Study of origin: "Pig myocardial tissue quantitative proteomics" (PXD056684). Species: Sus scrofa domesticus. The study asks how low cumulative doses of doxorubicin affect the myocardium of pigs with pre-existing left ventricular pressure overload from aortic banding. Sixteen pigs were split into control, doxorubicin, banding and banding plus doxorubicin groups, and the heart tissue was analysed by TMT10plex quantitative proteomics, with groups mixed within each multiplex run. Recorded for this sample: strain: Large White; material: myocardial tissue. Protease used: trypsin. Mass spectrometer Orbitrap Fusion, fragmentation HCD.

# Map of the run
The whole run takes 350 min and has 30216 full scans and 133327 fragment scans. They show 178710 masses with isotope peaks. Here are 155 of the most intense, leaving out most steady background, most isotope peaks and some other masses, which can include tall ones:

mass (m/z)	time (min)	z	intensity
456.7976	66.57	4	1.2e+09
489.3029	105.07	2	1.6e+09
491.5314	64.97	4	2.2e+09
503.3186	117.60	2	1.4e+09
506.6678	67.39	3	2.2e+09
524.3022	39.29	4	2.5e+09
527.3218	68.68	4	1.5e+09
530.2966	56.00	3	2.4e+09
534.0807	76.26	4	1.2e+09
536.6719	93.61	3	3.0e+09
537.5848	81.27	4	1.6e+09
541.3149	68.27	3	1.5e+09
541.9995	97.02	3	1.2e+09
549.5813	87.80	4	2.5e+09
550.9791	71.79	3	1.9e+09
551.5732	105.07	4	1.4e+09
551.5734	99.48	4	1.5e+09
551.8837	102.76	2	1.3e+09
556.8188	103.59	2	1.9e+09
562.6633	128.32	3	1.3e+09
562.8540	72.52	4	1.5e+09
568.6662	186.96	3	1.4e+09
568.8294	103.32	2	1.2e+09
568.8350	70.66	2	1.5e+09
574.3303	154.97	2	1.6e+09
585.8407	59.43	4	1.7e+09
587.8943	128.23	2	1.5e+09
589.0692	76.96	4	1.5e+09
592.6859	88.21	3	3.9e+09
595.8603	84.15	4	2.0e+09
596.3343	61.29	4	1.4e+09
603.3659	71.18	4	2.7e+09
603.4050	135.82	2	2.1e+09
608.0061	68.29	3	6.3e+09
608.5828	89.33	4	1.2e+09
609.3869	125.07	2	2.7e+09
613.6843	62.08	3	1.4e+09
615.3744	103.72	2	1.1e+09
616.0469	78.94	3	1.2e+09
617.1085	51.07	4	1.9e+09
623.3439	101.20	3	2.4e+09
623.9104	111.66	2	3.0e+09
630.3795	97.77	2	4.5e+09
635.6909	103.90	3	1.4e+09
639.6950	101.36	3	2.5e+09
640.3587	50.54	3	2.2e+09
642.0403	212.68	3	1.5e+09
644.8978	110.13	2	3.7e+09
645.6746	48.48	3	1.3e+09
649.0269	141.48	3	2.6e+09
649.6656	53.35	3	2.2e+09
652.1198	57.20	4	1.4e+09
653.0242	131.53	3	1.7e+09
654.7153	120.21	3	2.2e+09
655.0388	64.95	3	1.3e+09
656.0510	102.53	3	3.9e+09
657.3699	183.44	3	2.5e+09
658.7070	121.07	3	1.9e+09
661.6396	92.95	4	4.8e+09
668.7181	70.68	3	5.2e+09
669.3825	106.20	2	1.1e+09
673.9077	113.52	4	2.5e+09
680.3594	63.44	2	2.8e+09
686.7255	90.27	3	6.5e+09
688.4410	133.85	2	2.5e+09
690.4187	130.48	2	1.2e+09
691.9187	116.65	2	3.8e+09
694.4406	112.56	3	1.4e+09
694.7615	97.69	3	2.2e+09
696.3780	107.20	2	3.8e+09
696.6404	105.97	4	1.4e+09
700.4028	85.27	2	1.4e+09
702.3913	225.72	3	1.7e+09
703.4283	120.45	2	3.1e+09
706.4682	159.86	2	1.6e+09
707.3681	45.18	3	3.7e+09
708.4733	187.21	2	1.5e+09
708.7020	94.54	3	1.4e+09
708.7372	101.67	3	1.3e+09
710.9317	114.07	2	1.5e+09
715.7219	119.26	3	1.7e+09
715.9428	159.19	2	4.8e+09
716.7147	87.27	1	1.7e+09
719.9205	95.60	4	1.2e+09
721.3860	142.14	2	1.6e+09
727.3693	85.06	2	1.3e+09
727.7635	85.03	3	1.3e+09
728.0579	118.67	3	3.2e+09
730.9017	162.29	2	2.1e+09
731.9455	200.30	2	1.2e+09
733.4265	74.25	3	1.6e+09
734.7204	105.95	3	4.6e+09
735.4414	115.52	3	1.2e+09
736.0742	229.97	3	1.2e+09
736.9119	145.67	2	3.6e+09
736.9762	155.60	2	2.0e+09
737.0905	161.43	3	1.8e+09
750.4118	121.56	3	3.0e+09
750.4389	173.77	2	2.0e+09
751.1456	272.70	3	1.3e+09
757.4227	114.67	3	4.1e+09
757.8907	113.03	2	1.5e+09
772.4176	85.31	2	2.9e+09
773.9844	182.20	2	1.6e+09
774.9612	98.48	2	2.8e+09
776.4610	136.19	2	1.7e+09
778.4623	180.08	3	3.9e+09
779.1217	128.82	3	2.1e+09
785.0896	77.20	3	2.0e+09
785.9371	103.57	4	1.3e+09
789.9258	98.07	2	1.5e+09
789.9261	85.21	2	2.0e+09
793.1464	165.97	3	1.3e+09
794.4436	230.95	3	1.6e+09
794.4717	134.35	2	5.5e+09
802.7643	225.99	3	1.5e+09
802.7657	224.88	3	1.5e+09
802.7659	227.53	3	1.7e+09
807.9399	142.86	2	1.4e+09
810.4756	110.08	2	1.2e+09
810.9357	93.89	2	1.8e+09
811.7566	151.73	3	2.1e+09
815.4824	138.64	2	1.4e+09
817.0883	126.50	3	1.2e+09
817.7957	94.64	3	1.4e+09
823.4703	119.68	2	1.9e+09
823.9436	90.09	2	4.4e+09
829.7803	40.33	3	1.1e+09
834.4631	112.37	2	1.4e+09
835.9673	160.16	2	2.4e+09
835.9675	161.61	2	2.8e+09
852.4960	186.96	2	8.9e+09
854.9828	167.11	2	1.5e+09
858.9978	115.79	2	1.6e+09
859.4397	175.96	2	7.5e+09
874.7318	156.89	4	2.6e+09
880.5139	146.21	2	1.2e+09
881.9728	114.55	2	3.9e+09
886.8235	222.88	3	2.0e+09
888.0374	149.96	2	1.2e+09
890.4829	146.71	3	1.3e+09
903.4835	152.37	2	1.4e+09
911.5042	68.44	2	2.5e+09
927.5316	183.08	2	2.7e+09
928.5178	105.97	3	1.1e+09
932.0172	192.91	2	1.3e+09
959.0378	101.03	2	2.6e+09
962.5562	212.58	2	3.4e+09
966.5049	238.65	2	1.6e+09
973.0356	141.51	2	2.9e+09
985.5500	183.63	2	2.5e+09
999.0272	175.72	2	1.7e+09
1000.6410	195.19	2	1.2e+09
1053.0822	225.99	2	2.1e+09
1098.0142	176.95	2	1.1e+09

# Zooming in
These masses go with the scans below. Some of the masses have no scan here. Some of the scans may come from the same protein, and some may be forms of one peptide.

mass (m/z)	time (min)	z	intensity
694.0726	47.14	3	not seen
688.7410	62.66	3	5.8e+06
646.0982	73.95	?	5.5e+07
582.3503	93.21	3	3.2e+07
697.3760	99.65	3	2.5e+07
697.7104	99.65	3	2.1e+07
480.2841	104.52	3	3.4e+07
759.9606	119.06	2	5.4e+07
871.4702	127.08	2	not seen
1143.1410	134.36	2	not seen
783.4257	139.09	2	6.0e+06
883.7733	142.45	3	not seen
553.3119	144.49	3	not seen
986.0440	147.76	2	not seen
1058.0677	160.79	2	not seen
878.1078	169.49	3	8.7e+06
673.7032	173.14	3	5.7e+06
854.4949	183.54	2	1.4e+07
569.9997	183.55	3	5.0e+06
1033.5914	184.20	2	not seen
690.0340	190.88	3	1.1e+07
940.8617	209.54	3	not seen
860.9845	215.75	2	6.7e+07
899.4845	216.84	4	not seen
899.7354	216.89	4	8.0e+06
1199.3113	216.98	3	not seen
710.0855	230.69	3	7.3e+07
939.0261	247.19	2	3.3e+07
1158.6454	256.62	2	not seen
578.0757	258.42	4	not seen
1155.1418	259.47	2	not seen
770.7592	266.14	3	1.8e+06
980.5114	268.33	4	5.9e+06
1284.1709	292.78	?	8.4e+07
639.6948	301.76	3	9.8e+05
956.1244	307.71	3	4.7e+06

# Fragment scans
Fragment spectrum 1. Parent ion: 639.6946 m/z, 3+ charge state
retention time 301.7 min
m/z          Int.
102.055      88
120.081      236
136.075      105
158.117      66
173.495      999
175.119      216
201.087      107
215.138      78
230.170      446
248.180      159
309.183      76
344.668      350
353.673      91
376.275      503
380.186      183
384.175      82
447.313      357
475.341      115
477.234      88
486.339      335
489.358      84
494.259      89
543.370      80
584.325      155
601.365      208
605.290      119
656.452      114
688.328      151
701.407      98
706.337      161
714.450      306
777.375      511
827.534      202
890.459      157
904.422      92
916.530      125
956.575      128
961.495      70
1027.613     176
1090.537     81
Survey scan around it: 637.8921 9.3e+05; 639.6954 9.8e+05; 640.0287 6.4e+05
Matches:
#1 [TMT6plex]-SC[Carbamidomethyl]QTALAEILDVLVR [near certain, 99%]
Peaks accounted for: {"102.055": "immonium E", "175.119": "y1", "230.170": "whole tag", "477.234": "b2", "486.339": "y4", "601.365": "y5", "605.290": "b3", "688.328": "b4-H2O", "706.337": "b4", "714.450": "y6", "777.375": "b5", "827.534": "y7", "890.459": "b6", "956.575": "y8", "961.495": "b7", "1027.613": "y9", "1090.537": "b8"}

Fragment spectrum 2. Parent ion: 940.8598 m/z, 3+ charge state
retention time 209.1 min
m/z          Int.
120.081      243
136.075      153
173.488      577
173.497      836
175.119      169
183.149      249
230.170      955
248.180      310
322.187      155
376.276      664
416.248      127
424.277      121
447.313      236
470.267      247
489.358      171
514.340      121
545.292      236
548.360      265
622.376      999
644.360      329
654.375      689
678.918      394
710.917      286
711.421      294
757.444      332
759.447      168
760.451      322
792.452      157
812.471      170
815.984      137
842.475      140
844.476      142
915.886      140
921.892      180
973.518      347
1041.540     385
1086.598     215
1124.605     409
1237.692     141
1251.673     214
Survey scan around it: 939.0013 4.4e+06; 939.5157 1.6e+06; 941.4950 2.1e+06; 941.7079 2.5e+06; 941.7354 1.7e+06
Matches:
#1 [TMT6plex]-M[Oxidation]K[TMT6plex]IPFTDIYIGGAPPEILQSR [very likely, 90%]
Peaks accounted for: {"120.081": "immonium F", "136.075": "immonium Y", "175.119": "y1", "230.170": "whole tag", "424.277": "b3 2+", "470.267": "y8 2+", "654.375": "b7 2+", "710.917": "b8 2+", "792.452": "b9 2+", "842.475": "y7", "1124.605": "y11", "1237.692": "y12"}
Probably co-isolated: [TMT6plex]-WEVISELQNDQPIGGDTYTAK[TMT6plex] (3+, m/z 941.49): y1 376.276, y2 447.313, b2 545.292, y3 548.360, b3 644.360, y4 711.421, b4 757.444, y5 812.471, b5 844.476, b6 973.518, y8 1041.540, b7 1086.598, y10 1251.673

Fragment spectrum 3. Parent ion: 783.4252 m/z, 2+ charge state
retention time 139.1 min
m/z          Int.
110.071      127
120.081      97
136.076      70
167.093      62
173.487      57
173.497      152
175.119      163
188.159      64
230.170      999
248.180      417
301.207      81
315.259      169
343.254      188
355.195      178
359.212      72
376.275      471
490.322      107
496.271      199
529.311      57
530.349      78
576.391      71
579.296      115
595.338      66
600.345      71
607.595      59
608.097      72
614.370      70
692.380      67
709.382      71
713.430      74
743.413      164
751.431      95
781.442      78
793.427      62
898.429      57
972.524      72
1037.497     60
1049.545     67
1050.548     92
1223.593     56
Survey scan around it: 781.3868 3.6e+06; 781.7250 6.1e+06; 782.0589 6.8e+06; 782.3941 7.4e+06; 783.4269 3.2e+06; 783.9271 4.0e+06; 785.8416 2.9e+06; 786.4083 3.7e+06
Matches:
#1 [TMT6plex]-IFYQMYDK[TMT6plex] [near certain, 99%]
Peaks accounted for: {"120.081": "immonium F", "136.076": "immonium Y", "230.170": "whole tag", "315.259": "a1", "343.254": "b1", "376.275": "y1", "490.322": "b2", "781.442": "b4", "1223.593": "y7"}

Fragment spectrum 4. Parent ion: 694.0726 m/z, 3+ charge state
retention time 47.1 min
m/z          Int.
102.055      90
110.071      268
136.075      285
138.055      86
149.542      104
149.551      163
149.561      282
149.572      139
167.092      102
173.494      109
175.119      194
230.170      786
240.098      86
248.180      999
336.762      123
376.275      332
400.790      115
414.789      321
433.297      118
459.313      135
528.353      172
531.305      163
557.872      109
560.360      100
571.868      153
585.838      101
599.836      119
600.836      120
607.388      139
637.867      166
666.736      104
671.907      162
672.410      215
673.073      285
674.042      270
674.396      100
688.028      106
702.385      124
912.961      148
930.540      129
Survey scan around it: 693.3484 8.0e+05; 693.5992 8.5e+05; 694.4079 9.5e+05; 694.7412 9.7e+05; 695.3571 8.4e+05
Matches:
#1 [TMT6plex]-K[TMT6plex]IQINSAENTM[Oxidation]K[TMT6plex] [near certain, 99%]
Peaks accounted for: {"102.055": "immonium E", "230.170": "whole tag", "376.275": "y1", "414.789": "b3 2+", "459.313": "y2-CH4SO", "528.353": "b5 2+", "560.360": "y3-CH4SO", "571.868": "b6 2+", "607.388": "b7 2+", "671.907": "b8 2+", "672.410": "b8 2+ isotope"}

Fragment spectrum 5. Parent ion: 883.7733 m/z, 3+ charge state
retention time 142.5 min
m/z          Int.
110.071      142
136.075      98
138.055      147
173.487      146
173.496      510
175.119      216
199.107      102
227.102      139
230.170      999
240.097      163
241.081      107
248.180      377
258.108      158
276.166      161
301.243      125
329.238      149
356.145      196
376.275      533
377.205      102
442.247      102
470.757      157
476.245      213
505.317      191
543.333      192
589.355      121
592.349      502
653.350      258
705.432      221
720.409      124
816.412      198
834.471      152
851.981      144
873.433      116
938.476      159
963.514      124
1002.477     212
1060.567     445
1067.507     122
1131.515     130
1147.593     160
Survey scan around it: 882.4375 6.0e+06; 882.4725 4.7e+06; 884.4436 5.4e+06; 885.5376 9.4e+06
Matches:
#1 [TMT6plex]-M[Oxidation]LYYGEEQELSPEEISEK[TMT6plex] via the M+1 peak [near certain, 99%]
Peaks accounted for: {"136.075": "immonium Y", "230.170": "whole tag", "356.145": "int(PEE)", "376.275": "y1", "377.205": "b1", "505.317": "y2", "589.355": "b3-CH4SO", "592.349": "y3", "653.350": "b3", "705.432": "y4", "816.412": "b4", "834.471": "y5", "873.433": "b5", "938.476": "b6-CH4SO", "963.514": "y6", "1002.477": "b6", "1060.567": "y7", "1131.515": "b7", "1147.593": "y8"}

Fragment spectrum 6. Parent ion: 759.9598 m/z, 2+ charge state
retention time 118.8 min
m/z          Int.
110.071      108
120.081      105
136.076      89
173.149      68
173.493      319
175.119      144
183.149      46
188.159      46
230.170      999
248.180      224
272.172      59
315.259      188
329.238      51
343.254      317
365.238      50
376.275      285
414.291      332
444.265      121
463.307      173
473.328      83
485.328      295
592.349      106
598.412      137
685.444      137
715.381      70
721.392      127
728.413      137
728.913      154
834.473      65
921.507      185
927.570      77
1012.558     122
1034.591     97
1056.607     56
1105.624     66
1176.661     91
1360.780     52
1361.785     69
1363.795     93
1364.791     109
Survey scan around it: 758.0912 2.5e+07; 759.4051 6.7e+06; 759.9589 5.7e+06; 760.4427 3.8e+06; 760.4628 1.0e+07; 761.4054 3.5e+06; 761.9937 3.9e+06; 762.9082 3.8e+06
Matches:
#1 [TMT6plex]-LAALSIEESK[TMT6plex] [near certain, 99%]
Peaks accounted for: {"230.170": "whole tag", "315.259": "a1", "343.254": "b1", "376.275": "y1", "414.291": "b2", "463.307": "y2", "485.328": "b3", "592.349": "y3", "598.412": "b4", "685.444": "b5", "721.392": "y4", "834.473": "y5", "921.507": "y6", "927.570": "b7", "1034.591": "y7", "1056.607": "b8", "1105.624": "y8", "1176.661": "y9"}

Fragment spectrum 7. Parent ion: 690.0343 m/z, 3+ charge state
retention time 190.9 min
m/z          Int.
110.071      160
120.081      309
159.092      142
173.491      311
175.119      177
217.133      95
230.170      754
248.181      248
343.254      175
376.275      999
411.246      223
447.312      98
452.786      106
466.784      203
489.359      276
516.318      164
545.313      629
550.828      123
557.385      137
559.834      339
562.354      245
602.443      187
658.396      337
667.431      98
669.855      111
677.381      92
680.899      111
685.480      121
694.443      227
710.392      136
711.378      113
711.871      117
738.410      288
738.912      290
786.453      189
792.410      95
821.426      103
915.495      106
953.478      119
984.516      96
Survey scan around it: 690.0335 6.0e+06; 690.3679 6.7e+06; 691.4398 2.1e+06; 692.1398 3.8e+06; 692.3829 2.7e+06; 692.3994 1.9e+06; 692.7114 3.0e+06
Matches:
#1 [TMT6plex]-LSDLQESLDQALDHVR [near certain, 99%]
Peaks accounted for: {"110.071": "immonium H", "175.119": "y1", "230.170": "whole tag", "343.254": "b1", "411.246": "y3", "545.313": "b3", "658.396": "b4", "710.392": "y6", "786.453": "b5", "821.426": "y7-NH3", "915.495": "b6", "953.478": "y8", "984.516": "b7-H2O"}

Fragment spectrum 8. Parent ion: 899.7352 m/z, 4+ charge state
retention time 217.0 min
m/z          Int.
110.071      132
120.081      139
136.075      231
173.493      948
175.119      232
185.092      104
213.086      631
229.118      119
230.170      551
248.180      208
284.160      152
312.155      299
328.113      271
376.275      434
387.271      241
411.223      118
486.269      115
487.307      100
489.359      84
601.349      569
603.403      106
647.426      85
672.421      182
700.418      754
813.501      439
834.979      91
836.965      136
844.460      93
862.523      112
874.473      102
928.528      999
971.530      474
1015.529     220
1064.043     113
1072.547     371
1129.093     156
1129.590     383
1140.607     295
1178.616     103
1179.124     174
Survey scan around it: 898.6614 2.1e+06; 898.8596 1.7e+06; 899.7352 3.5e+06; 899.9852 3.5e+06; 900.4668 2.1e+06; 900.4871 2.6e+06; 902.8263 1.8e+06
Matches:
#1 [TMT6plex]-SLGNVIDPDVVINGGQDQSK[TMT6plex]EPPFGADVLR via the M+1 peak [near certain, 98%]
Peaks accounted for: {"120.081": "immonium F", "175.119": "y1", "185.092": "int(DP-CO)", "213.086": "int(DP)", "229.118": "int(ID)", "230.170": "whole tag", "312.155": "int(PDV)", "328.113": "int(DPD)", "387.271": "y3", "411.223": "int(PDVV)", "486.269": "y9 2+", "487.307": "b3", "601.349": "b4", "672.421": "a5", "700.418": "b5", "813.501": "b6", "836.965": "y13 2+", "874.473": "y8", "928.528": "b7", "971.530": "y9", "1015.529": "y17 2+", "1064.043": "y18-NH3 2+", "1072.547": "y18 2+", "1129.093": "y19 2+", "1129.590": "y19 2+ isotope", "1140.607": "b9", "1178.616": "y20 2+", "1179.124": "y20 2+ isotope"}

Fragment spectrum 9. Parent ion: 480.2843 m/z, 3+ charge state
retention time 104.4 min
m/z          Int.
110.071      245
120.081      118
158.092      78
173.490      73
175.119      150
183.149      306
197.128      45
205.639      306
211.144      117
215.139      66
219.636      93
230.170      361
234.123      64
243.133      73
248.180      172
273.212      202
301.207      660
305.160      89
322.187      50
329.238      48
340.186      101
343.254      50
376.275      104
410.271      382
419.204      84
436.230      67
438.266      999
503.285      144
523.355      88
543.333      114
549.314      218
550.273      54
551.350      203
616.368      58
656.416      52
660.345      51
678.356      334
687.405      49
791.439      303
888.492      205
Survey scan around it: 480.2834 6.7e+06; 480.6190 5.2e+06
Matches:
#1 [TMT6plex]-AHLPLEINFR [near certain, 99%]
Peaks accounted for: {"110.071": "immonium H", "120.081": "immonium F", "158.092": "y1-NH3", "175.119": "y1", "183.149": "int(LP-CO)", "211.144": "int(LP)", "215.139": "int(LE-CO)", "219.636": "b2 2+", "230.170": "whole tag", "243.133": "int(LE)", "273.212": "a1", "301.207": "b1", "305.160": "y2-NH3", "322.187": "y2", "340.186": "int(PLE)", "410.271": "a2", "419.204": "y3-NH3", "436.230": "y3", "438.266": "b2", "523.355": "a3", "549.314": "y4", "551.350": "b3", "660.345": "y5-H2O", "678.356": "y5", "791.439": "y6", "888.492": "y7"}

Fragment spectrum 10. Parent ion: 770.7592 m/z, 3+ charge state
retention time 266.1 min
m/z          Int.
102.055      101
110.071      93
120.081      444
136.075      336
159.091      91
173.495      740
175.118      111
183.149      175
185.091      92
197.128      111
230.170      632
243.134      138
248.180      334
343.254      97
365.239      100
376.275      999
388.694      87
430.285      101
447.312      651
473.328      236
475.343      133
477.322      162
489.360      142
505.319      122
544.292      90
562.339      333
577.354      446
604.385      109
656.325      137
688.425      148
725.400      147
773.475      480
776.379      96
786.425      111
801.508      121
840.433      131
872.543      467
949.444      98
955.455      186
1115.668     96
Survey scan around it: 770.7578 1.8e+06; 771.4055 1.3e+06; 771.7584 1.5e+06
Matches:
#1 [TMT6plex]-SLFPVVLEQLDDYN[Deamidated]AK[TMT6plex] [near certain, 99%]
Peaks accounted for: {"102.055": "immonium E", "120.081": "immonium F", "136.075": "immonium Y", "197.128": "int(PV)", "230.170": "whole tag", "243.134": "int(LE)", "376.275": "y1", "430.285": "b2", "447.312": "y2", "562.339": "y3", "577.354": "b3", "725.400": "y4", "773.475": "b5", "840.433": "y5", "872.543": "b6", "955.455": "y6"}

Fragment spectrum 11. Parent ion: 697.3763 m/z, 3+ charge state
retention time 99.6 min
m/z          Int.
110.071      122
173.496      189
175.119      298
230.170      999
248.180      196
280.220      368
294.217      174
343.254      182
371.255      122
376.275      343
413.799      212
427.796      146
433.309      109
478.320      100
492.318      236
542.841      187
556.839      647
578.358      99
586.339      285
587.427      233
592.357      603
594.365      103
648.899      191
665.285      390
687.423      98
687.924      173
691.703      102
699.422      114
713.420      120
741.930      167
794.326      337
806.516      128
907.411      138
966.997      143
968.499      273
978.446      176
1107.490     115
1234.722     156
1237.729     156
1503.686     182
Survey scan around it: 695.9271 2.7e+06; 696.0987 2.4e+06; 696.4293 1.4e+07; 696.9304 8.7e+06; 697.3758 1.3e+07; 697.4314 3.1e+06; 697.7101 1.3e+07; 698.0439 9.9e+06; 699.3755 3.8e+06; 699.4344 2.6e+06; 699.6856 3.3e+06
Matches:
#1 [TMT6plex]-K[TMT6plex]PGLEEAIEGAC[Carbamidomethyl]AMR [near certain, 99%]
Peaks accounted for: {"175.119": "y1", "230.170": "whole tag", "294.217": "b1 2+", "371.255": "b3 2+", "427.796": "b4 2+", "492.318": "b5 2+", "556.839": "b6 2+", "587.427": "b1", "592.357": "b7 2+", "648.899": "b8 2+", "665.285": "y6", "691.703": "precursor-NH3 3+", "713.420": "b9 2+", "741.930": "b10 2+", "794.326": "y7", "907.411": "y8", "978.446": "y9", "1107.490": "y10", "1503.686": "y14"}

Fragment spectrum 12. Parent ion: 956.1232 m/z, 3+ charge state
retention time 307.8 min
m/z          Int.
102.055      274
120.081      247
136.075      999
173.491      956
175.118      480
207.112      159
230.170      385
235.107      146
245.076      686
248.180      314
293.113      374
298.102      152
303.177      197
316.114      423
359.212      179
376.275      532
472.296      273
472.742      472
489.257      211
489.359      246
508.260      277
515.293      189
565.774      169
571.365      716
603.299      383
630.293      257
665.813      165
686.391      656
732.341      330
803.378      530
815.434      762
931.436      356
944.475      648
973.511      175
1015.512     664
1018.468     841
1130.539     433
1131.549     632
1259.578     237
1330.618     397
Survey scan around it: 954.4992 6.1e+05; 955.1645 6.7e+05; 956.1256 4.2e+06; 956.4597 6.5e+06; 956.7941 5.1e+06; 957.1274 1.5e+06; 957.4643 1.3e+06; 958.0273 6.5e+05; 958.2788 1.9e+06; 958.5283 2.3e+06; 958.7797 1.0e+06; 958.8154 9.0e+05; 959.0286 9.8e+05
Matches:
#1 [TMT6plex]-ELVDEEADEAYELLSQAENWQR [near certain, 99%]
Peaks accounted for: {"102.055": "immonium E", "136.075": "immonium Y", "175.118": "y1", "207.112": "int(AY-CO)", "230.170": "whole tag", "235.107": "int(AY)", "245.076": "int(DE)", "293.113": "int(YE)", "298.102": "int(EAD-H2O)", "303.177": "y2", "316.114": "int(EAD)", "359.212": "b1", "472.296": "b2", "489.257": "y3", "571.365": "b3", "603.299": "y4", "686.391": "b4", "732.341": "y5", "803.378": "y6", "815.434": "b5", "931.436": "y7", "944.475": "b6", "1015.512": "b7", "1018.468": "y8", "1130.539": "b8", "1131.549": "y9", "1259.578": "b9", "1330.618": "b10"}

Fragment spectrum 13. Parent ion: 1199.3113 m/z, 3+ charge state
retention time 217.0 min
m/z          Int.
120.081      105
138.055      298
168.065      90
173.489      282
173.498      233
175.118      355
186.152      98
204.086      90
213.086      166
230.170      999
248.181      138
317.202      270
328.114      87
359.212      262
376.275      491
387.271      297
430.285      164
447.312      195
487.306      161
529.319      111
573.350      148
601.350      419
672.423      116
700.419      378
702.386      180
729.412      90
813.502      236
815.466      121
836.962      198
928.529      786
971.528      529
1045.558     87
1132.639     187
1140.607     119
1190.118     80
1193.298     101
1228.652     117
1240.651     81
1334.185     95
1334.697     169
Matches:
#1 [TMT6plex]-SLGNVIDPDVVINGGQDQSK[TMT6plex]EPPFGADVLR via the M+1 peak [toss-up, 55%]
#2 [TMT6plex]-SLGNVIDPDVVIN[Deamidated]GGQDQSK[TMT6plex]EPPFGADVLR [long shot, 30%]
The 1 Da shift has two readings: isotope or deamidation.
Peaks accounted for (top candidate): {"120.081": "immonium F", "175.118": "y1", "213.086": "int(DP)", "230.170": "whole tag", "317.202": "b1", "328.114": "int(DPD)", "387.271": "y3", "430.285": "b2", "487.306": "b3", "573.350": "a4", "601.350": "b4", "672.423": "a5", "700.419": "b5", "729.412": "y11 2+", "813.502": "b6", "836.962": "y13 2+", "928.529": "b7", "971.528": "y9", "1140.607": "b9", "1193.298": "precursor-NH3 3+"}

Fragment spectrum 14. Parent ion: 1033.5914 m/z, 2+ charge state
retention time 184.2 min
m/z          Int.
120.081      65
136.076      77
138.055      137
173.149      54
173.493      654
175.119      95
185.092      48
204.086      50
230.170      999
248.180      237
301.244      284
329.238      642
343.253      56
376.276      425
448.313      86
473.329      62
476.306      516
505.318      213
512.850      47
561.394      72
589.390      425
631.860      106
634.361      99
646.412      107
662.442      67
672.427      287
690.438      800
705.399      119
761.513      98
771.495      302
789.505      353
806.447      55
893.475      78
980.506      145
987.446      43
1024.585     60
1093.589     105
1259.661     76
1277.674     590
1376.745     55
Matches:
#1 [TMT6plex]-VFLTVPSLSSTAEEK[TMT6plex] [near certain, 99%]
Peaks accounted for: {"120.081": "immonium F", "185.092": "int(PS)", "230.170": "whole tag", "301.244": "a1", "329.238": "b1", "376.276": "y1", "448.313": "a2", "476.306": "b2", "505.318": "y2", "561.394": "a3", "589.390": "b3", "634.361": "y3", "662.442": "a4", "672.427": "b4-H2O", "690.438": "b4", "705.399": "y4", "761.513": "a5", "771.495": "b5-H2O", "789.505": "b5", "806.447": "y5", "893.475": "y6", "980.506": "y7", "1024.585": "precursor-H2O 2+", "1093.589": "y8", "1259.661": "y10-H2O", "1277.674": "y10", "1376.745": "y11"}

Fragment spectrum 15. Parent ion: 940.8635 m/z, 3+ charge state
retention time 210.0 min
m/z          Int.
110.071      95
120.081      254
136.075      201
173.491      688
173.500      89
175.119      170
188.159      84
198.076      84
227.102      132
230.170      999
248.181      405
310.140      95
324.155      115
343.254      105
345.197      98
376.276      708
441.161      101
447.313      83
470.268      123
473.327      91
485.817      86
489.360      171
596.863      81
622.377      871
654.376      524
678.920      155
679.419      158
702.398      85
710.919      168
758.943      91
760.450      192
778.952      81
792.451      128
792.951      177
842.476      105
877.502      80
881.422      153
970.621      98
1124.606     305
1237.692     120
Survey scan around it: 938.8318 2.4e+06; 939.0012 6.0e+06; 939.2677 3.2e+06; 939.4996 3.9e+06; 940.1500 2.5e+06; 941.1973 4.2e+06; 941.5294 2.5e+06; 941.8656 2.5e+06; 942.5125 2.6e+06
Same precursor as scan 2. Shared peaks include scan 2's b7 2+, b8 2+, b9 2+, y1, y7, y8 2+, y11 and y12.
Matches:
#1 [TMT6plex]-M[Oxidation]K[TMT6plex]IPFTDIYIGGAPPEILQSR [very likely, 90%]
Peaks accounted for: {"120.081": "immonium F", "136.075": "immonium Y", "175.119": "y1", "230.170": "whole tag", "324.155": "int(PPE)", "470.268": "y8 2+", "596.863": "b6 2+", "654.376": "b7 2+", "702.398": "b8-NH3 2+", "710.919": "b8 2+", "792.451": "b9 2+", "792.951": "b9 2+ isotope", "842.476": "y7", "877.502": "b11 2+", "1124.606": "y11", "1237.692": "y12"}

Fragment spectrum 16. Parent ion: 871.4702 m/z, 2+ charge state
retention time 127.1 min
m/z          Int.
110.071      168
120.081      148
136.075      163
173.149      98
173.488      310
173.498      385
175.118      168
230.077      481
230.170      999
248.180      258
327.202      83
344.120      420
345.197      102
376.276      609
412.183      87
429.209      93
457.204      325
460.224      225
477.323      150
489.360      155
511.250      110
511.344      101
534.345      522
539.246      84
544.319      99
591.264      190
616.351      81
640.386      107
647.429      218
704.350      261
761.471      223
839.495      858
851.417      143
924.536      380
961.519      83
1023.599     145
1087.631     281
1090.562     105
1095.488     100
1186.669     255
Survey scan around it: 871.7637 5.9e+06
Matches:
#1 NDNLVYVYNLGTK[TMT6plex] [near certain, 99%]
Peaks accounted for: {"136.075": "immonium Y", "230.077": "b2", "230.170": "whole tag", "327.202": "int(NLV)", "344.120": "b3", "376.276": "y1", "429.209": "a4", "457.204": "b4", "477.323": "y2", "534.345": "y3", "539.246": "b5-NH3", "647.429": "y4", "761.471": "y5", "924.536": "y6", "1023.599": "y7", "1186.669": "y8"}

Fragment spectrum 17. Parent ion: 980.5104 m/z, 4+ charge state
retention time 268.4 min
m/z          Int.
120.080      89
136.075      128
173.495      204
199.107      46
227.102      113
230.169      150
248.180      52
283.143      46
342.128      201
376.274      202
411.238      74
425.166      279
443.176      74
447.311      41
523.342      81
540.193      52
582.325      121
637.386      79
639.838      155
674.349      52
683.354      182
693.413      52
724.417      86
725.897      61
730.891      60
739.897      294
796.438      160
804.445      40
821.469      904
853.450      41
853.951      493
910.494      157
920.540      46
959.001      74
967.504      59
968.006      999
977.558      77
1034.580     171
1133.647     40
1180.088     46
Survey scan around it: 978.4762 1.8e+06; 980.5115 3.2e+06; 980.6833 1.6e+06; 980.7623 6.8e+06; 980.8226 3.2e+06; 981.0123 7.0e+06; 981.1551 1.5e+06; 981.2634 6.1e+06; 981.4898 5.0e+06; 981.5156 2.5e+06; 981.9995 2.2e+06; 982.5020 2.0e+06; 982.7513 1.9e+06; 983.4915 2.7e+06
Matches:
#1 [TMT6plex]-K[TMT6plex]GEFAGDDSLLDLDPEDTVFYVGGVPSNFK[TMT6plex] [near certain, 99%]
Peaks accounted for: {"120.080": "immonium F", "136.075": "immonium Y", "199.107": "int(PE-CO)", "227.102": "int(PE)", "230.169": "whole tag", "342.128": "int(DPE)", "376.274": "y1", "411.238": "y5 2+", "443.176": "int(PEDT)", "523.342": "y2", "582.325": "b7 2+", "637.386": "y3", "639.838": "b8 2+", "674.349": "b9-H2O 2+", "683.354": "b9 2+", "724.417": "y4", "730.891": "b10-H2O 2+", "739.897": "b10 2+", "796.438": "b11 2+", "804.445": "y5-NH3", "821.469": "y5", "853.951": "b12 2+", "910.494": "b13 2+", "920.540": "y6", "959.001": "b14-H2O 2+", "968.006": "b14 2+", "977.558": "y7", "1034.580": "y8", "1133.647": "y9", "1180.088": "b18-H2O 2+"}

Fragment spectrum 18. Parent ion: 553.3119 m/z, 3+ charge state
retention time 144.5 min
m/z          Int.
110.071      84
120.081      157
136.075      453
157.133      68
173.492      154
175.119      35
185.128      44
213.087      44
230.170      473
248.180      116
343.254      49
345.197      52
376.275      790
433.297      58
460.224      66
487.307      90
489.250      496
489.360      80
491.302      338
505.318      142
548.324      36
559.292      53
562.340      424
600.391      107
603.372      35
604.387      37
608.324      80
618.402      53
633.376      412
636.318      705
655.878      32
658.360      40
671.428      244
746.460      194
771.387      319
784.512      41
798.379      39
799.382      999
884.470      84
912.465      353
Matches:
#1 [TMT6plex]-SGDFYILAADK[TMT6plex] [near certain, 99%]
Peaks accounted for: {"120.081": "immonium F", "136.075": "immonium Y", "157.133": "int(LA-CO)", "185.128": "int(LA)", "230.170": "whole tag", "376.275": "y1", "489.250": "b3", "491.302": "y2", "562.340": "y3", "608.324": "a4", "633.376": "y4", "636.318": "b4", "746.460": "y5", "771.387": "a5", "799.382": "b5", "884.470": "a6", "912.465": "b6"}

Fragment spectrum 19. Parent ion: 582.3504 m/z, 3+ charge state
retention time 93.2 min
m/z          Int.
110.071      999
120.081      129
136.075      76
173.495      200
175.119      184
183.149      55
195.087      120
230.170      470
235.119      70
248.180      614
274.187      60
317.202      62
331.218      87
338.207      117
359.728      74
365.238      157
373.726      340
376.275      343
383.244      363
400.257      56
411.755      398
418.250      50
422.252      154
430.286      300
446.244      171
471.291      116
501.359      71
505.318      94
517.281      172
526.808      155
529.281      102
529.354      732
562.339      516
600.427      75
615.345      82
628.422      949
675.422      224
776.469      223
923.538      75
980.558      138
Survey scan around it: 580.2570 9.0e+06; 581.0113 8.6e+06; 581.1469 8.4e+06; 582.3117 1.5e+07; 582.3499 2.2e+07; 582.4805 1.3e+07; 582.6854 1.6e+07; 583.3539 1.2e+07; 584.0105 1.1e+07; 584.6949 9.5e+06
Matches:
#1 [TMT6plex]-TVVVHGFTLGEK[TMT6plex] [near certain, 99%]
Peaks accounted for: {"110.071": "immonium H", "120.081": "immonium F", "195.087": "int(HG)", "230.170": "whole tag", "331.218": "b1", "376.275": "y1", "383.244": "b5 2+", "411.755": "b6 2+", "430.286": "b2", "501.359": "a3", "505.318": "y2", "526.808": "b8-H2O 2+", "529.354": "b3", "562.339": "y3", "600.427": "a4", "628.422": "b4", "675.422": "y4", "776.469": "y5", "923.538": "y6", "980.558": "y7"}

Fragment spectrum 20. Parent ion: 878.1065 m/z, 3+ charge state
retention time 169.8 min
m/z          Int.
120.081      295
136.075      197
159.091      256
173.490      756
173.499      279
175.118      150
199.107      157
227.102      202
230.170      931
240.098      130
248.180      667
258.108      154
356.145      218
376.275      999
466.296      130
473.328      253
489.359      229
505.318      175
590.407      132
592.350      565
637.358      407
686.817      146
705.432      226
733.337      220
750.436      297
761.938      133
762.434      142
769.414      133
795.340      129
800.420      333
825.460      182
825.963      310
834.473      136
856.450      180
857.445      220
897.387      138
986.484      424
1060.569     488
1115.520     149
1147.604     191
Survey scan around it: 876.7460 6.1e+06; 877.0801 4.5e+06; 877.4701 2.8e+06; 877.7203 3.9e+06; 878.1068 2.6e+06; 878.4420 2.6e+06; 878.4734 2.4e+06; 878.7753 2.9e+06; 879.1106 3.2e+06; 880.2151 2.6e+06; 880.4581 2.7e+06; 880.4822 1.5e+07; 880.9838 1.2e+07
Matches:
#1 [TMT6plex]-MLYYGEEQELSPEEISEK[TMT6plex] [near certain, 99%]
Peaks accounted for: {"136.075": "immonium Y", "230.170": "whole tag", "356.145": "int(PEE)", "376.275": "y1", "505.318": "y2", "592.350": "y3", "637.358": "b3", "705.432": "y4", "800.420": "b4", "834.473": "y5", "857.445": "b5", "986.484": "b6", "1060.569": "y7", "1115.520": "b7", "1147.604": "y8"}

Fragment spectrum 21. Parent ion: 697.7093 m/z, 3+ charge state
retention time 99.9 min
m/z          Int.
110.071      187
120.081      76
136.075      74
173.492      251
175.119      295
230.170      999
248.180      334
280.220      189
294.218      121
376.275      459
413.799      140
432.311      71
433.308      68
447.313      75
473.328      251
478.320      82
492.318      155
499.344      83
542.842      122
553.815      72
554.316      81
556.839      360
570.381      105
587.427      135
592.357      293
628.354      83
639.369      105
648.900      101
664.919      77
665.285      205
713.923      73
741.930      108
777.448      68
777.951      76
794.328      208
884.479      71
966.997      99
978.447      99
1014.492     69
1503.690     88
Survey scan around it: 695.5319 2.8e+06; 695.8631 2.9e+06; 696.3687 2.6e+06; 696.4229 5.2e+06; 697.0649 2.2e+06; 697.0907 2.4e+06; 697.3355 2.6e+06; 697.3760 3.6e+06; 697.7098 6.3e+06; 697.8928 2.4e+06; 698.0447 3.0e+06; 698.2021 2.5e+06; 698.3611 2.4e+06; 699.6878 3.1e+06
Matches:
#1 [TMT6plex]-K[TMT6plex]PGLEEAIEGAC[Carbamidomethyl]AMR via the M+1 peak [near certain, 99%]
Peaks accounted for: {"175.119": "y1", "230.170": "whole tag", "294.218": "b1 2+", "492.318": "b5 2+", "556.839": "b6 2+", "587.427": "b1", "592.357": "b7 2+", "648.900": "b8 2+", "665.285": "y6", "741.930": "b10 2+", "777.448": "b11 2+", "777.951": "b11 2+ isotope", "794.328": "y7", "978.447": "y9", "1503.690": "y14"}

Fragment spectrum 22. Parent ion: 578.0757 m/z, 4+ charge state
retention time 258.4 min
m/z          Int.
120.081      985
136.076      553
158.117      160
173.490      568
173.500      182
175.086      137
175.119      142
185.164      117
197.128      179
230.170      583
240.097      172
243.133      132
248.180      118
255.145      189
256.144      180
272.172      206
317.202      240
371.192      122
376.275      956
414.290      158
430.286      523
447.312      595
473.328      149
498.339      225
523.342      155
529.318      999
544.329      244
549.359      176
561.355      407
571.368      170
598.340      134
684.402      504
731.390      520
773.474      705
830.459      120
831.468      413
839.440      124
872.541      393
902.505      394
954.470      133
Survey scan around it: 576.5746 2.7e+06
Compared with scan 10, this peptide measures about 0.98 Da lighter. Recurring here: scan 10's b2, b5, b6, y1 and y2. Moved by the same mass: scan 10's y3 to 561.355, y5 to 839.440, y6 to 954.470.
Matches:
#1 [TMT6plex]-SLFPVVLEQLDDYNAK[TMT6plex] [near certain, 99%]
Peaks accounted for: {"120.081": "immonium F", "136.076": "immonium Y", "197.128": "int(PV)", "230.170": "whole tag", "243.133": "int(LE)", "317.202": "b1", "371.192": "int(LEQ)", "376.275": "y1", "430.286": "b2", "447.312": "y2", "544.329": "y3-NH3", "549.359": "a3", "561.355": "y3", "773.474": "b5", "839.440": "y5", "872.541": "b6", "954.470": "y6"}

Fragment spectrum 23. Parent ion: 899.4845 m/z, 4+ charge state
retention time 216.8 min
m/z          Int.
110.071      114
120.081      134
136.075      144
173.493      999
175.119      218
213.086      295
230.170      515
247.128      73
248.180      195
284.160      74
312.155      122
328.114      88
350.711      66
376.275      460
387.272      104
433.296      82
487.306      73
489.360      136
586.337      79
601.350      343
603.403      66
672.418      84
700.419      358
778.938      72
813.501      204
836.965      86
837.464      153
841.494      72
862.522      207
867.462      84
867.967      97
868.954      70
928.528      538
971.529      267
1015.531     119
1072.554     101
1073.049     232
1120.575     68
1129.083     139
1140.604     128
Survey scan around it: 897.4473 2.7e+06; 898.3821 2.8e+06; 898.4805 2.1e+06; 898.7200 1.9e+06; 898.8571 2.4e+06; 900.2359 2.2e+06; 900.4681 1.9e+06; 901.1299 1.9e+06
Matches:
#1 [TMT6plex]-SLGNVIDPDVVINGGQDQSK[TMT6plex]EPPFGADVLR [very likely, 90%]
Peaks accounted for: {"120.081": "immonium F", "175.119": "y1", "230.170": "whole tag", "312.155": "int(PDV)", "328.114": "int(DPD)", "387.272": "y3", "487.306": "b3", "601.350": "b4", "672.418": "a5", "700.419": "b5", "813.501": "b6", "836.965": "y13 2+", "837.464": "y13 2+ isotope", "928.528": "b7", "971.529": "y9", "1015.531": "y17 2+", "1072.554": "y18 2+", "1073.049": "y18 2+ isotope", "1120.575": "y19-NH3 2+", "1129.083": "y19 2+", "1140.604": "b9"}

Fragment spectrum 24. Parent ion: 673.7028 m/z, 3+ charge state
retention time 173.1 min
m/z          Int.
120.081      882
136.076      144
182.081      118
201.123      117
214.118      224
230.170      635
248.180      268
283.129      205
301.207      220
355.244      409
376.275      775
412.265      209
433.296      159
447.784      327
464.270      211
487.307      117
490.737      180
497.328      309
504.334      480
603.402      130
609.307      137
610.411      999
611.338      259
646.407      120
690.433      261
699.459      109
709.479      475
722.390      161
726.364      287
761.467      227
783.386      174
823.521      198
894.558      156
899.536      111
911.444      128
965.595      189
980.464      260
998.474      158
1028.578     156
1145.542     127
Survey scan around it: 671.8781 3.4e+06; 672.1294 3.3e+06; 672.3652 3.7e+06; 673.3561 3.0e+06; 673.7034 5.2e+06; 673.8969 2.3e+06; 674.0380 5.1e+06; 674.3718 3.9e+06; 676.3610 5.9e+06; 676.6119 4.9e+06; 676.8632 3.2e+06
Matches:
#1 [TMT6plex]-AYFN[Deamidated]GQSFIASVQK[TMT6plex] [near certain, 99%]
Peaks accounted for: {"120.081": "immonium F", "136.076": "immonium Y", "230.170": "whole tag", "301.207": "b1", "376.275": "y1", "464.270": "b2", "487.307": "y2-NH3", "504.334": "y2", "603.402": "y3", "611.338": "b3", "690.433": "y4", "726.364": "b4", "761.467": "y5", "783.386": "b5", "911.444": "b6", "980.464": "b7-H2O", "998.474": "b7", "1145.542": "b8"}

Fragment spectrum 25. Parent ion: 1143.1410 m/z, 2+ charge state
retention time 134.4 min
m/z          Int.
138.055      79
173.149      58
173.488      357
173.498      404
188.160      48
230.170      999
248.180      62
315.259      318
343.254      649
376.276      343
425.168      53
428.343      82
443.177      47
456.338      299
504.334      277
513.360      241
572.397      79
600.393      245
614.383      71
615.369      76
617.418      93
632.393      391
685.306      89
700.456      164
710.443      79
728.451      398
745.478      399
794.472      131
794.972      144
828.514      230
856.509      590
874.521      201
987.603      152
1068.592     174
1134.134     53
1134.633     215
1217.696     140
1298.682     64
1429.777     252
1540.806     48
Matches:
#1 [TMT6plex]-LLGSQQPDTELEIQQK[TMT6plex] [near certain, 99%]
Peaks accounted for: {"230.170": "whole tag", "315.259": "a1", "343.254": "b1", "376.276": "y1", "428.343": "a2", "443.177": "int(PDTE)", "456.338": "b2", "504.334": "y2", "513.360": "b3", "572.397": "a4", "600.393": "b4", "614.383": "y3-H2O", "615.369": "y3-NH3", "632.393": "y3", "685.306": "int(PDTELE)", "700.456": "a5", "710.443": "b5-H2O", "728.451": "b5", "745.478": "y4", "828.514": "a6", "856.509": "b6", "874.521": "y5", "987.603": "y6", "1068.592": "b8", "1134.134": "precursor-H2O 2+", "1134.633": "precursor-NH3 2+", "1217.696": "y8", "1298.682": "b10", "1429.777": "y10", "1540.806": "b12"}

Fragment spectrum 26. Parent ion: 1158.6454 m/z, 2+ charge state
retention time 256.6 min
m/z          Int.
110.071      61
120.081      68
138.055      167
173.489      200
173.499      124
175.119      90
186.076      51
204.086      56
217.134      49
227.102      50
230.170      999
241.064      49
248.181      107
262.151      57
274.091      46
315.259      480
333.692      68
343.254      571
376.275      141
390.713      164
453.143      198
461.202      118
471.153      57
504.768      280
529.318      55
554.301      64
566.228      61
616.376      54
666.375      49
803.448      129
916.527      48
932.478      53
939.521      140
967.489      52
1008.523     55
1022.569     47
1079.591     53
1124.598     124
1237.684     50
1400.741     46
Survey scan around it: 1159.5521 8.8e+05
Compared with scan 2, this peptide measures about 504.28 Da lighter. Shared peaks include scan 2's y1, y11 and y12.
Matches:
#1 [TMT6plex]-IPFTDIYIGGAPPEILQSR [near certain, 99%]
Peaks accounted for: {"120.081": "immonium F", "175.119": "y1", "230.170": "whole tag", "262.151": "y2", "315.259": "a1", "343.254": "b1", "461.202": "int(PFTD)", "616.376": "y5", "803.448": "b5", "916.527": "b6", "939.521": "y8", "1079.591": "b7", "1124.598": "y11", "1237.684": "y12", "1400.741": "y13"}

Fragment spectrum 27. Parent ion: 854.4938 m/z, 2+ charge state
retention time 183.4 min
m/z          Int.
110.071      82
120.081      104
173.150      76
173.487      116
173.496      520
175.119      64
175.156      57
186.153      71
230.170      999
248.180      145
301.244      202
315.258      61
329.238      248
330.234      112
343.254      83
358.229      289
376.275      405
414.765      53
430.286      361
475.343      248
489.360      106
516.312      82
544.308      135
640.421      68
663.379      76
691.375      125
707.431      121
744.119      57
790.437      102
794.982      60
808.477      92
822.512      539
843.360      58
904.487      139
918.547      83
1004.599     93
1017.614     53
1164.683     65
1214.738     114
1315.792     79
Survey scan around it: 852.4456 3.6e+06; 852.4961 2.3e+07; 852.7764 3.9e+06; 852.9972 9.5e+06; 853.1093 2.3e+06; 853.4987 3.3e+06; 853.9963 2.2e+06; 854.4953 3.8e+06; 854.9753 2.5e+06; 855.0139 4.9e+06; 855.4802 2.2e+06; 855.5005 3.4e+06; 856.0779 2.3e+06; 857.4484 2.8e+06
Matches:
#1 [TMT6plex]-QWFVNITDVK[TMT6plex] [near certain, 99%]
Peaks accounted for: {"120.081": "immonium F", "230.170": "whole tag", "330.234": "a1", "358.229": "b1", "376.275": "y1", "475.343": "y2", "516.312": "a2", "544.308": "b2", "663.379": "a3", "691.375": "b3", "790.437": "b4", "904.487": "b5", "918.547": "y6", "1017.614": "y7", "1164.683": "y8"}

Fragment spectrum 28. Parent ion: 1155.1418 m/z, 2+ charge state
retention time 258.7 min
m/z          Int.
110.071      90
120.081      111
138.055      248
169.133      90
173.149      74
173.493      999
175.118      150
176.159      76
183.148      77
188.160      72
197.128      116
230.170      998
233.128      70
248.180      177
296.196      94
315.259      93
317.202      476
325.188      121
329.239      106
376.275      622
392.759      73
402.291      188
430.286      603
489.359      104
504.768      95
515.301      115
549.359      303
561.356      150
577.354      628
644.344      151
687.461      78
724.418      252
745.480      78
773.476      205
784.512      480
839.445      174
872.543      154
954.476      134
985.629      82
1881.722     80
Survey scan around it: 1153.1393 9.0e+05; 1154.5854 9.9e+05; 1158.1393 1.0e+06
Same neutral mass as scan 22, at another charge and at about the same time. Shared peaks include scan 22's b1, b2, b5, b6, y1, y3, y5 and y6.
Matches:
#1 [TMT6plex]-SLFPVVLEQLDDYNAK[TMT6plex] [near certain, 99%]
Peaks accounted for: {"120.081": "immonium F", "169.133": "int(PV-CO)", "197.128": "int(PV)", "230.170": "whole tag", "296.196": "int(PVV)", "317.202": "b1", "376.275": "y1", "402.291": "a2", "430.286": "b2", "549.359": "a3", "561.356": "y3", "577.354": "b3", "724.418": "y4", "745.480": "a5", "773.476": "b5", "839.445": "y5", "872.543": "b6", "954.476": "y6", "985.629": "b7"}

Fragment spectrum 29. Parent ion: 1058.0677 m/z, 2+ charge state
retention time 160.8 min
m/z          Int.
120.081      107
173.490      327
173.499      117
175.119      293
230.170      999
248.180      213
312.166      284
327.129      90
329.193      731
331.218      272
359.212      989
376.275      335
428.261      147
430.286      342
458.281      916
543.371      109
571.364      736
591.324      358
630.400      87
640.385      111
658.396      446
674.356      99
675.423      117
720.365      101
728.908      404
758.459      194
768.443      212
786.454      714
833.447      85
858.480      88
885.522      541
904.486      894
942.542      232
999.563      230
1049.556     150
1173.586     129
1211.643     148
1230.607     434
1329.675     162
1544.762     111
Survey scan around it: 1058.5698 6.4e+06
Matches:
#1 [TMT6plex]-EVLSQVGGPDALEYVPGR [near certain, 99%]
Peaks accounted for: {"175.119": "y1", "230.170": "whole tag", "312.166": "y3-NH3", "327.129": "int(GGPD)", "329.193": "y3", "331.218": "a1", "359.212": "b1", "428.261": "y4", "430.286": "a2", "458.281": "b2", "543.371": "a3", "571.364": "b3", "591.324": "y5", "630.400": "a4", "640.385": "b4-H2O", "658.396": "b4", "720.365": "y6", "758.459": "a5", "768.443": "b5-H2O", "786.454": "b5", "833.447": "y7", "885.522": "b6", "904.486": "y8", "942.542": "b7", "999.563": "b8", "1049.556": "precursor-NH3 2+", "1173.586": "y11", "1211.643": "b10", "1230.607": "y12", "1329.675": "y13", "1544.762": "y15"}

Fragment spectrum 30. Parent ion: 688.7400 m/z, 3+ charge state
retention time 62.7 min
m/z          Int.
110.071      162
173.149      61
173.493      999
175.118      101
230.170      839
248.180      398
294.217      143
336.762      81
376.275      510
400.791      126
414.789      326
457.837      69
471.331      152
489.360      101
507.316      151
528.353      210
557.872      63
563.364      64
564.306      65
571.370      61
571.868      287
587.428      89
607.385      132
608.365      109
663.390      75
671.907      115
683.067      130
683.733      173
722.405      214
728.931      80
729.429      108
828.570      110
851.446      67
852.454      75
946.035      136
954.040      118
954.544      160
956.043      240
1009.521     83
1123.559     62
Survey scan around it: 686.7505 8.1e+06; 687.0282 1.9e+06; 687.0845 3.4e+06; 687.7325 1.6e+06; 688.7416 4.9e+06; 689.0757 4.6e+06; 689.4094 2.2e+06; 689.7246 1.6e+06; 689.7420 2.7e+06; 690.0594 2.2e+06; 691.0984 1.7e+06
Compared with scan 4, this peptide measures about 16.00 Da lighter. The peaks in common include scan 4's b3 2+, b5 2+, b6 2+, b7 2+, b8 2+ and y1.
Matches:
#1 [TMT6plex]-K[TMT6plex]IQINSAENTMK[TMT6plex] [near certain, 99%]
Peaks accounted for: {"230.170": "whole tag", "294.217": "b1 2+", "376.275": "y1", "414.789": "b3 2+", "471.331": "b4 2+", "507.316": "y2", "528.353": "b5 2+", "571.868": "b6 2+", "587.428": "b1", "607.385": "b7 2+", "608.365": "y3", "663.390": "b8-NH3 2+", "671.907": "b8 2+", "683.067": "precursor-NH3 3+", "722.405": "y4", "728.931": "b9 2+", "729.429": "b9 2+ isotope", "828.570": "b3", "851.446": "y5", "1009.521": "y7", "1123.559": "y8"}

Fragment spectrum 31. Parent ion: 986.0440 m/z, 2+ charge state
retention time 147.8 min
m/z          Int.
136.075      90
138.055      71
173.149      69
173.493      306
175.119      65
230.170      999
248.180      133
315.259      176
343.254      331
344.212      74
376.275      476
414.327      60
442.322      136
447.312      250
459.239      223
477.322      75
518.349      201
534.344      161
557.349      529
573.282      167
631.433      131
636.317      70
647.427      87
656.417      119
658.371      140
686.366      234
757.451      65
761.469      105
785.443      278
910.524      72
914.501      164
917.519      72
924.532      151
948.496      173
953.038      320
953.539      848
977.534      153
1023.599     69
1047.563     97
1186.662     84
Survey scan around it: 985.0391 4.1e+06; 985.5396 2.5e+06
Relative to scan 16, the neutral mass is about 229.15 Da heavier. Recurring here: that scan's y1, y2, y3, y4, y5, y6, y7 and y8. Shifted by that mass: that scan's b3 to 573.282, b4 to 686.366.
Matches:
#1 [TMT6plex]-NDNLVYVYNLGTK[TMT6plex] [very likely, 90%]
Peaks accounted for: {"136.075": "immonium Y", "230.170": "whole tag", "344.212": "b1", "376.275": "y1", "459.239": "b2", "477.322": "y2", "534.344": "y3", "573.282": "b3", "647.427": "y4", "658.371": "a4", "686.366": "b4", "761.469": "y5", "924.532": "y6", "948.496": "b6", "977.534": "precursor-NH3 2+", "1023.599": "y7", "1047.563": "b7", "1186.662": "y8"}

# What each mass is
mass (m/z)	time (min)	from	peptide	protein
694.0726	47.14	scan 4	[TMT6plex]-K[TMT6plex]IQINSAENTM[Oxidation]K[TMT6plex]	Laminin subunit alpha-4 (A0A4X1V4N3)
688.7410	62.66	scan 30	[TMT6plex]-K[TMT6plex]IQINSAENTMK[TMT6plex]	Laminin subunit alpha-4 (A0A4X1V4N3)
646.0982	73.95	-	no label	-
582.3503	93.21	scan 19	[TMT6plex]-TVVVHGFTLGEK[TMT6plex]	IARS2
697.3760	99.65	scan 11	[TMT6plex]-K[TMT6plex]PGLEEAIEGAC[Carbamidomethyl]AMR	IARS2
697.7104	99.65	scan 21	[TMT6plex]-K[TMT6plex]PGLEEAIEGAC[Carbamidomethyl]AMR via the M+1 peak	IARS2
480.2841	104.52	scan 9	[TMT6plex]-AHLPLEINFR	Laminin subunit alpha-4 (A0A4X1V4N3)
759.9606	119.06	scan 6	[TMT6plex]-LAALSIEESK[TMT6plex]	Laminin subunit alpha-4 (A0A4X1V4N3)
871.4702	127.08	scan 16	NDNLVYVYNLGTK[TMT6plex]	Laminin subunit alpha-4 (A0A4X1V4N3)
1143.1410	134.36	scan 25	[TMT6plex]-LLGSQQPDTELEIQQK[TMT6plex]	IARS2
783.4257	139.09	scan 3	[TMT6plex]-IFYQMYDK[TMT6plex]	IARS2
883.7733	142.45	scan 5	[TMT6plex]-M[Oxidation]LYYGEEQELSPEEISEK[TMT6plex] via the M+1 peak	Laminin subunit alpha-4 (A0A4X1V4N3)
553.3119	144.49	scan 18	[TMT6plex]-SGDFYILAADK[TMT6plex]	IARS2
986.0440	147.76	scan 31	[TMT6plex]-NDNLVYVYNLGTK[TMT6plex]	Laminin subunit alpha-4 (A0A4X1V4N3)
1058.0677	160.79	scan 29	[TMT6plex]-EVLSQVGGPDALEYVPGR	IARS2
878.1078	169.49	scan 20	[TMT6plex]-MLYYGEEQELSPEEISEK[TMT6plex]	Laminin subunit alpha-4 (A0A4X1V4N3)
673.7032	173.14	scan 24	[TMT6plex]-AYFN[Deamidated]GQSFIASVQK[TMT6plex]	Laminin subunit alpha-4 (A0A4X1V4N3)
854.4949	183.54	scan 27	[TMT6plex]-QWFVNITDVK[TMT6plex]	IARS2
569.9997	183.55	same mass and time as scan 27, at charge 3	[TMT6plex]-QWFVNITDVK[TMT6plex]	IARS2
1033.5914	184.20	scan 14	[TMT6plex]-VFLTVPSLSSTAEEK[TMT6plex]	Laminin subunit alpha-4 (A0A4X1V4N3)
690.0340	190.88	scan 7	[TMT6plex]-LSDLQESLDQALDHVR	Laminin subunit alpha-4 (A0A4X1V4N3)
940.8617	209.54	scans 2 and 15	[TMT6plex]-M[Oxidation]K[TMT6plex]IPFTDIYIGGAPPEILQSR	Laminin subunit alpha-4 (A0A4X1V4N3)
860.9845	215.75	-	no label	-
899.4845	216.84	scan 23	[TMT6plex]-SLGNVIDPDVVINGGQDQSK[TMT6plex]EPPFGADVLR	IARS2
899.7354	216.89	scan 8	[TMT6plex]-SLGNVIDPDVVINGGQDQSK[TMT6plex]EPPFGADVLR via the M+1 peak	IARS2
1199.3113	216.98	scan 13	[TMT6plex]-SLGNVIDPDVVINGGQDQSK[TMT6plex]EPPFGADVLR via the M+1 peak (uncertain)	IARS2
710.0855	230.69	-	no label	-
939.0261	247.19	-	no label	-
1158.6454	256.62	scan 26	[TMT6plex]-IPFTDIYIGGAPPEILQSR	Laminin subunit alpha-4 (A0A4X1V4N3)
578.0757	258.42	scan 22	[TMT6plex]-SLFPVVLEQLDDYNAK[TMT6plex]	Laminin subunit alpha-4 (A0A4X1V4N3)
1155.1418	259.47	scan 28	[TMT6plex]-SLFPVVLEQLDDYNAK[TMT6plex]	Laminin subunit alpha-4 (A0A4X1V4N3)
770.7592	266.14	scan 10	[TMT6plex]-SLFPVVLEQLDDYN[Deamidated]AK[TMT6plex]	Laminin subunit alpha-4 (A0A4X1V4N3)
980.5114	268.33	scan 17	[TMT6plex]-K[TMT6plex]GEFAGDDSLLDLDPEDTVFYVGGVPSNFK[TMT6plex]	Laminin subunit alpha-4 (A0A4X1V4N3)
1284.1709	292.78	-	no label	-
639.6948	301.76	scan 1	[TMT6plex]-SC[Carbamidomethyl]QTALAEILDVLVR	IARS2
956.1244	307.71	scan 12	[TMT6plex]-ELVDEEADEAYELLSQAENWQR	Laminin subunit alpha-4 (A0A4X1V4N3)

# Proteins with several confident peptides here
- Scans 1, 3, 8, 11, 13, 18, 19, 21, 23, 25, 27 and 29: 9 peptides of Isoleucine--tRNA ligase, mitochondrial (IARS2, A0A480QG80). These scans cover residues 75-90, 226-233, 326-336, 480-489, 577-594, 650-661, 668-697, 818-832 and 872-886 of its 1012 residues.
- Scans 2, 4, 5, 6, 7, 9, 10, 12, 14, 15, 16, 17, 20, 22, 24, 26, 28, 30 and 31: 13 peptides of Laminin subunit alpha-4 (A0A4X1V4N3). These scans cover residues 286-295, 336-347, 402-419, 441-462, 469-500, 902-914, 946-960, 964-993, 1167-1187, 1191-1200 and 1238-1251 of its 1824 residues.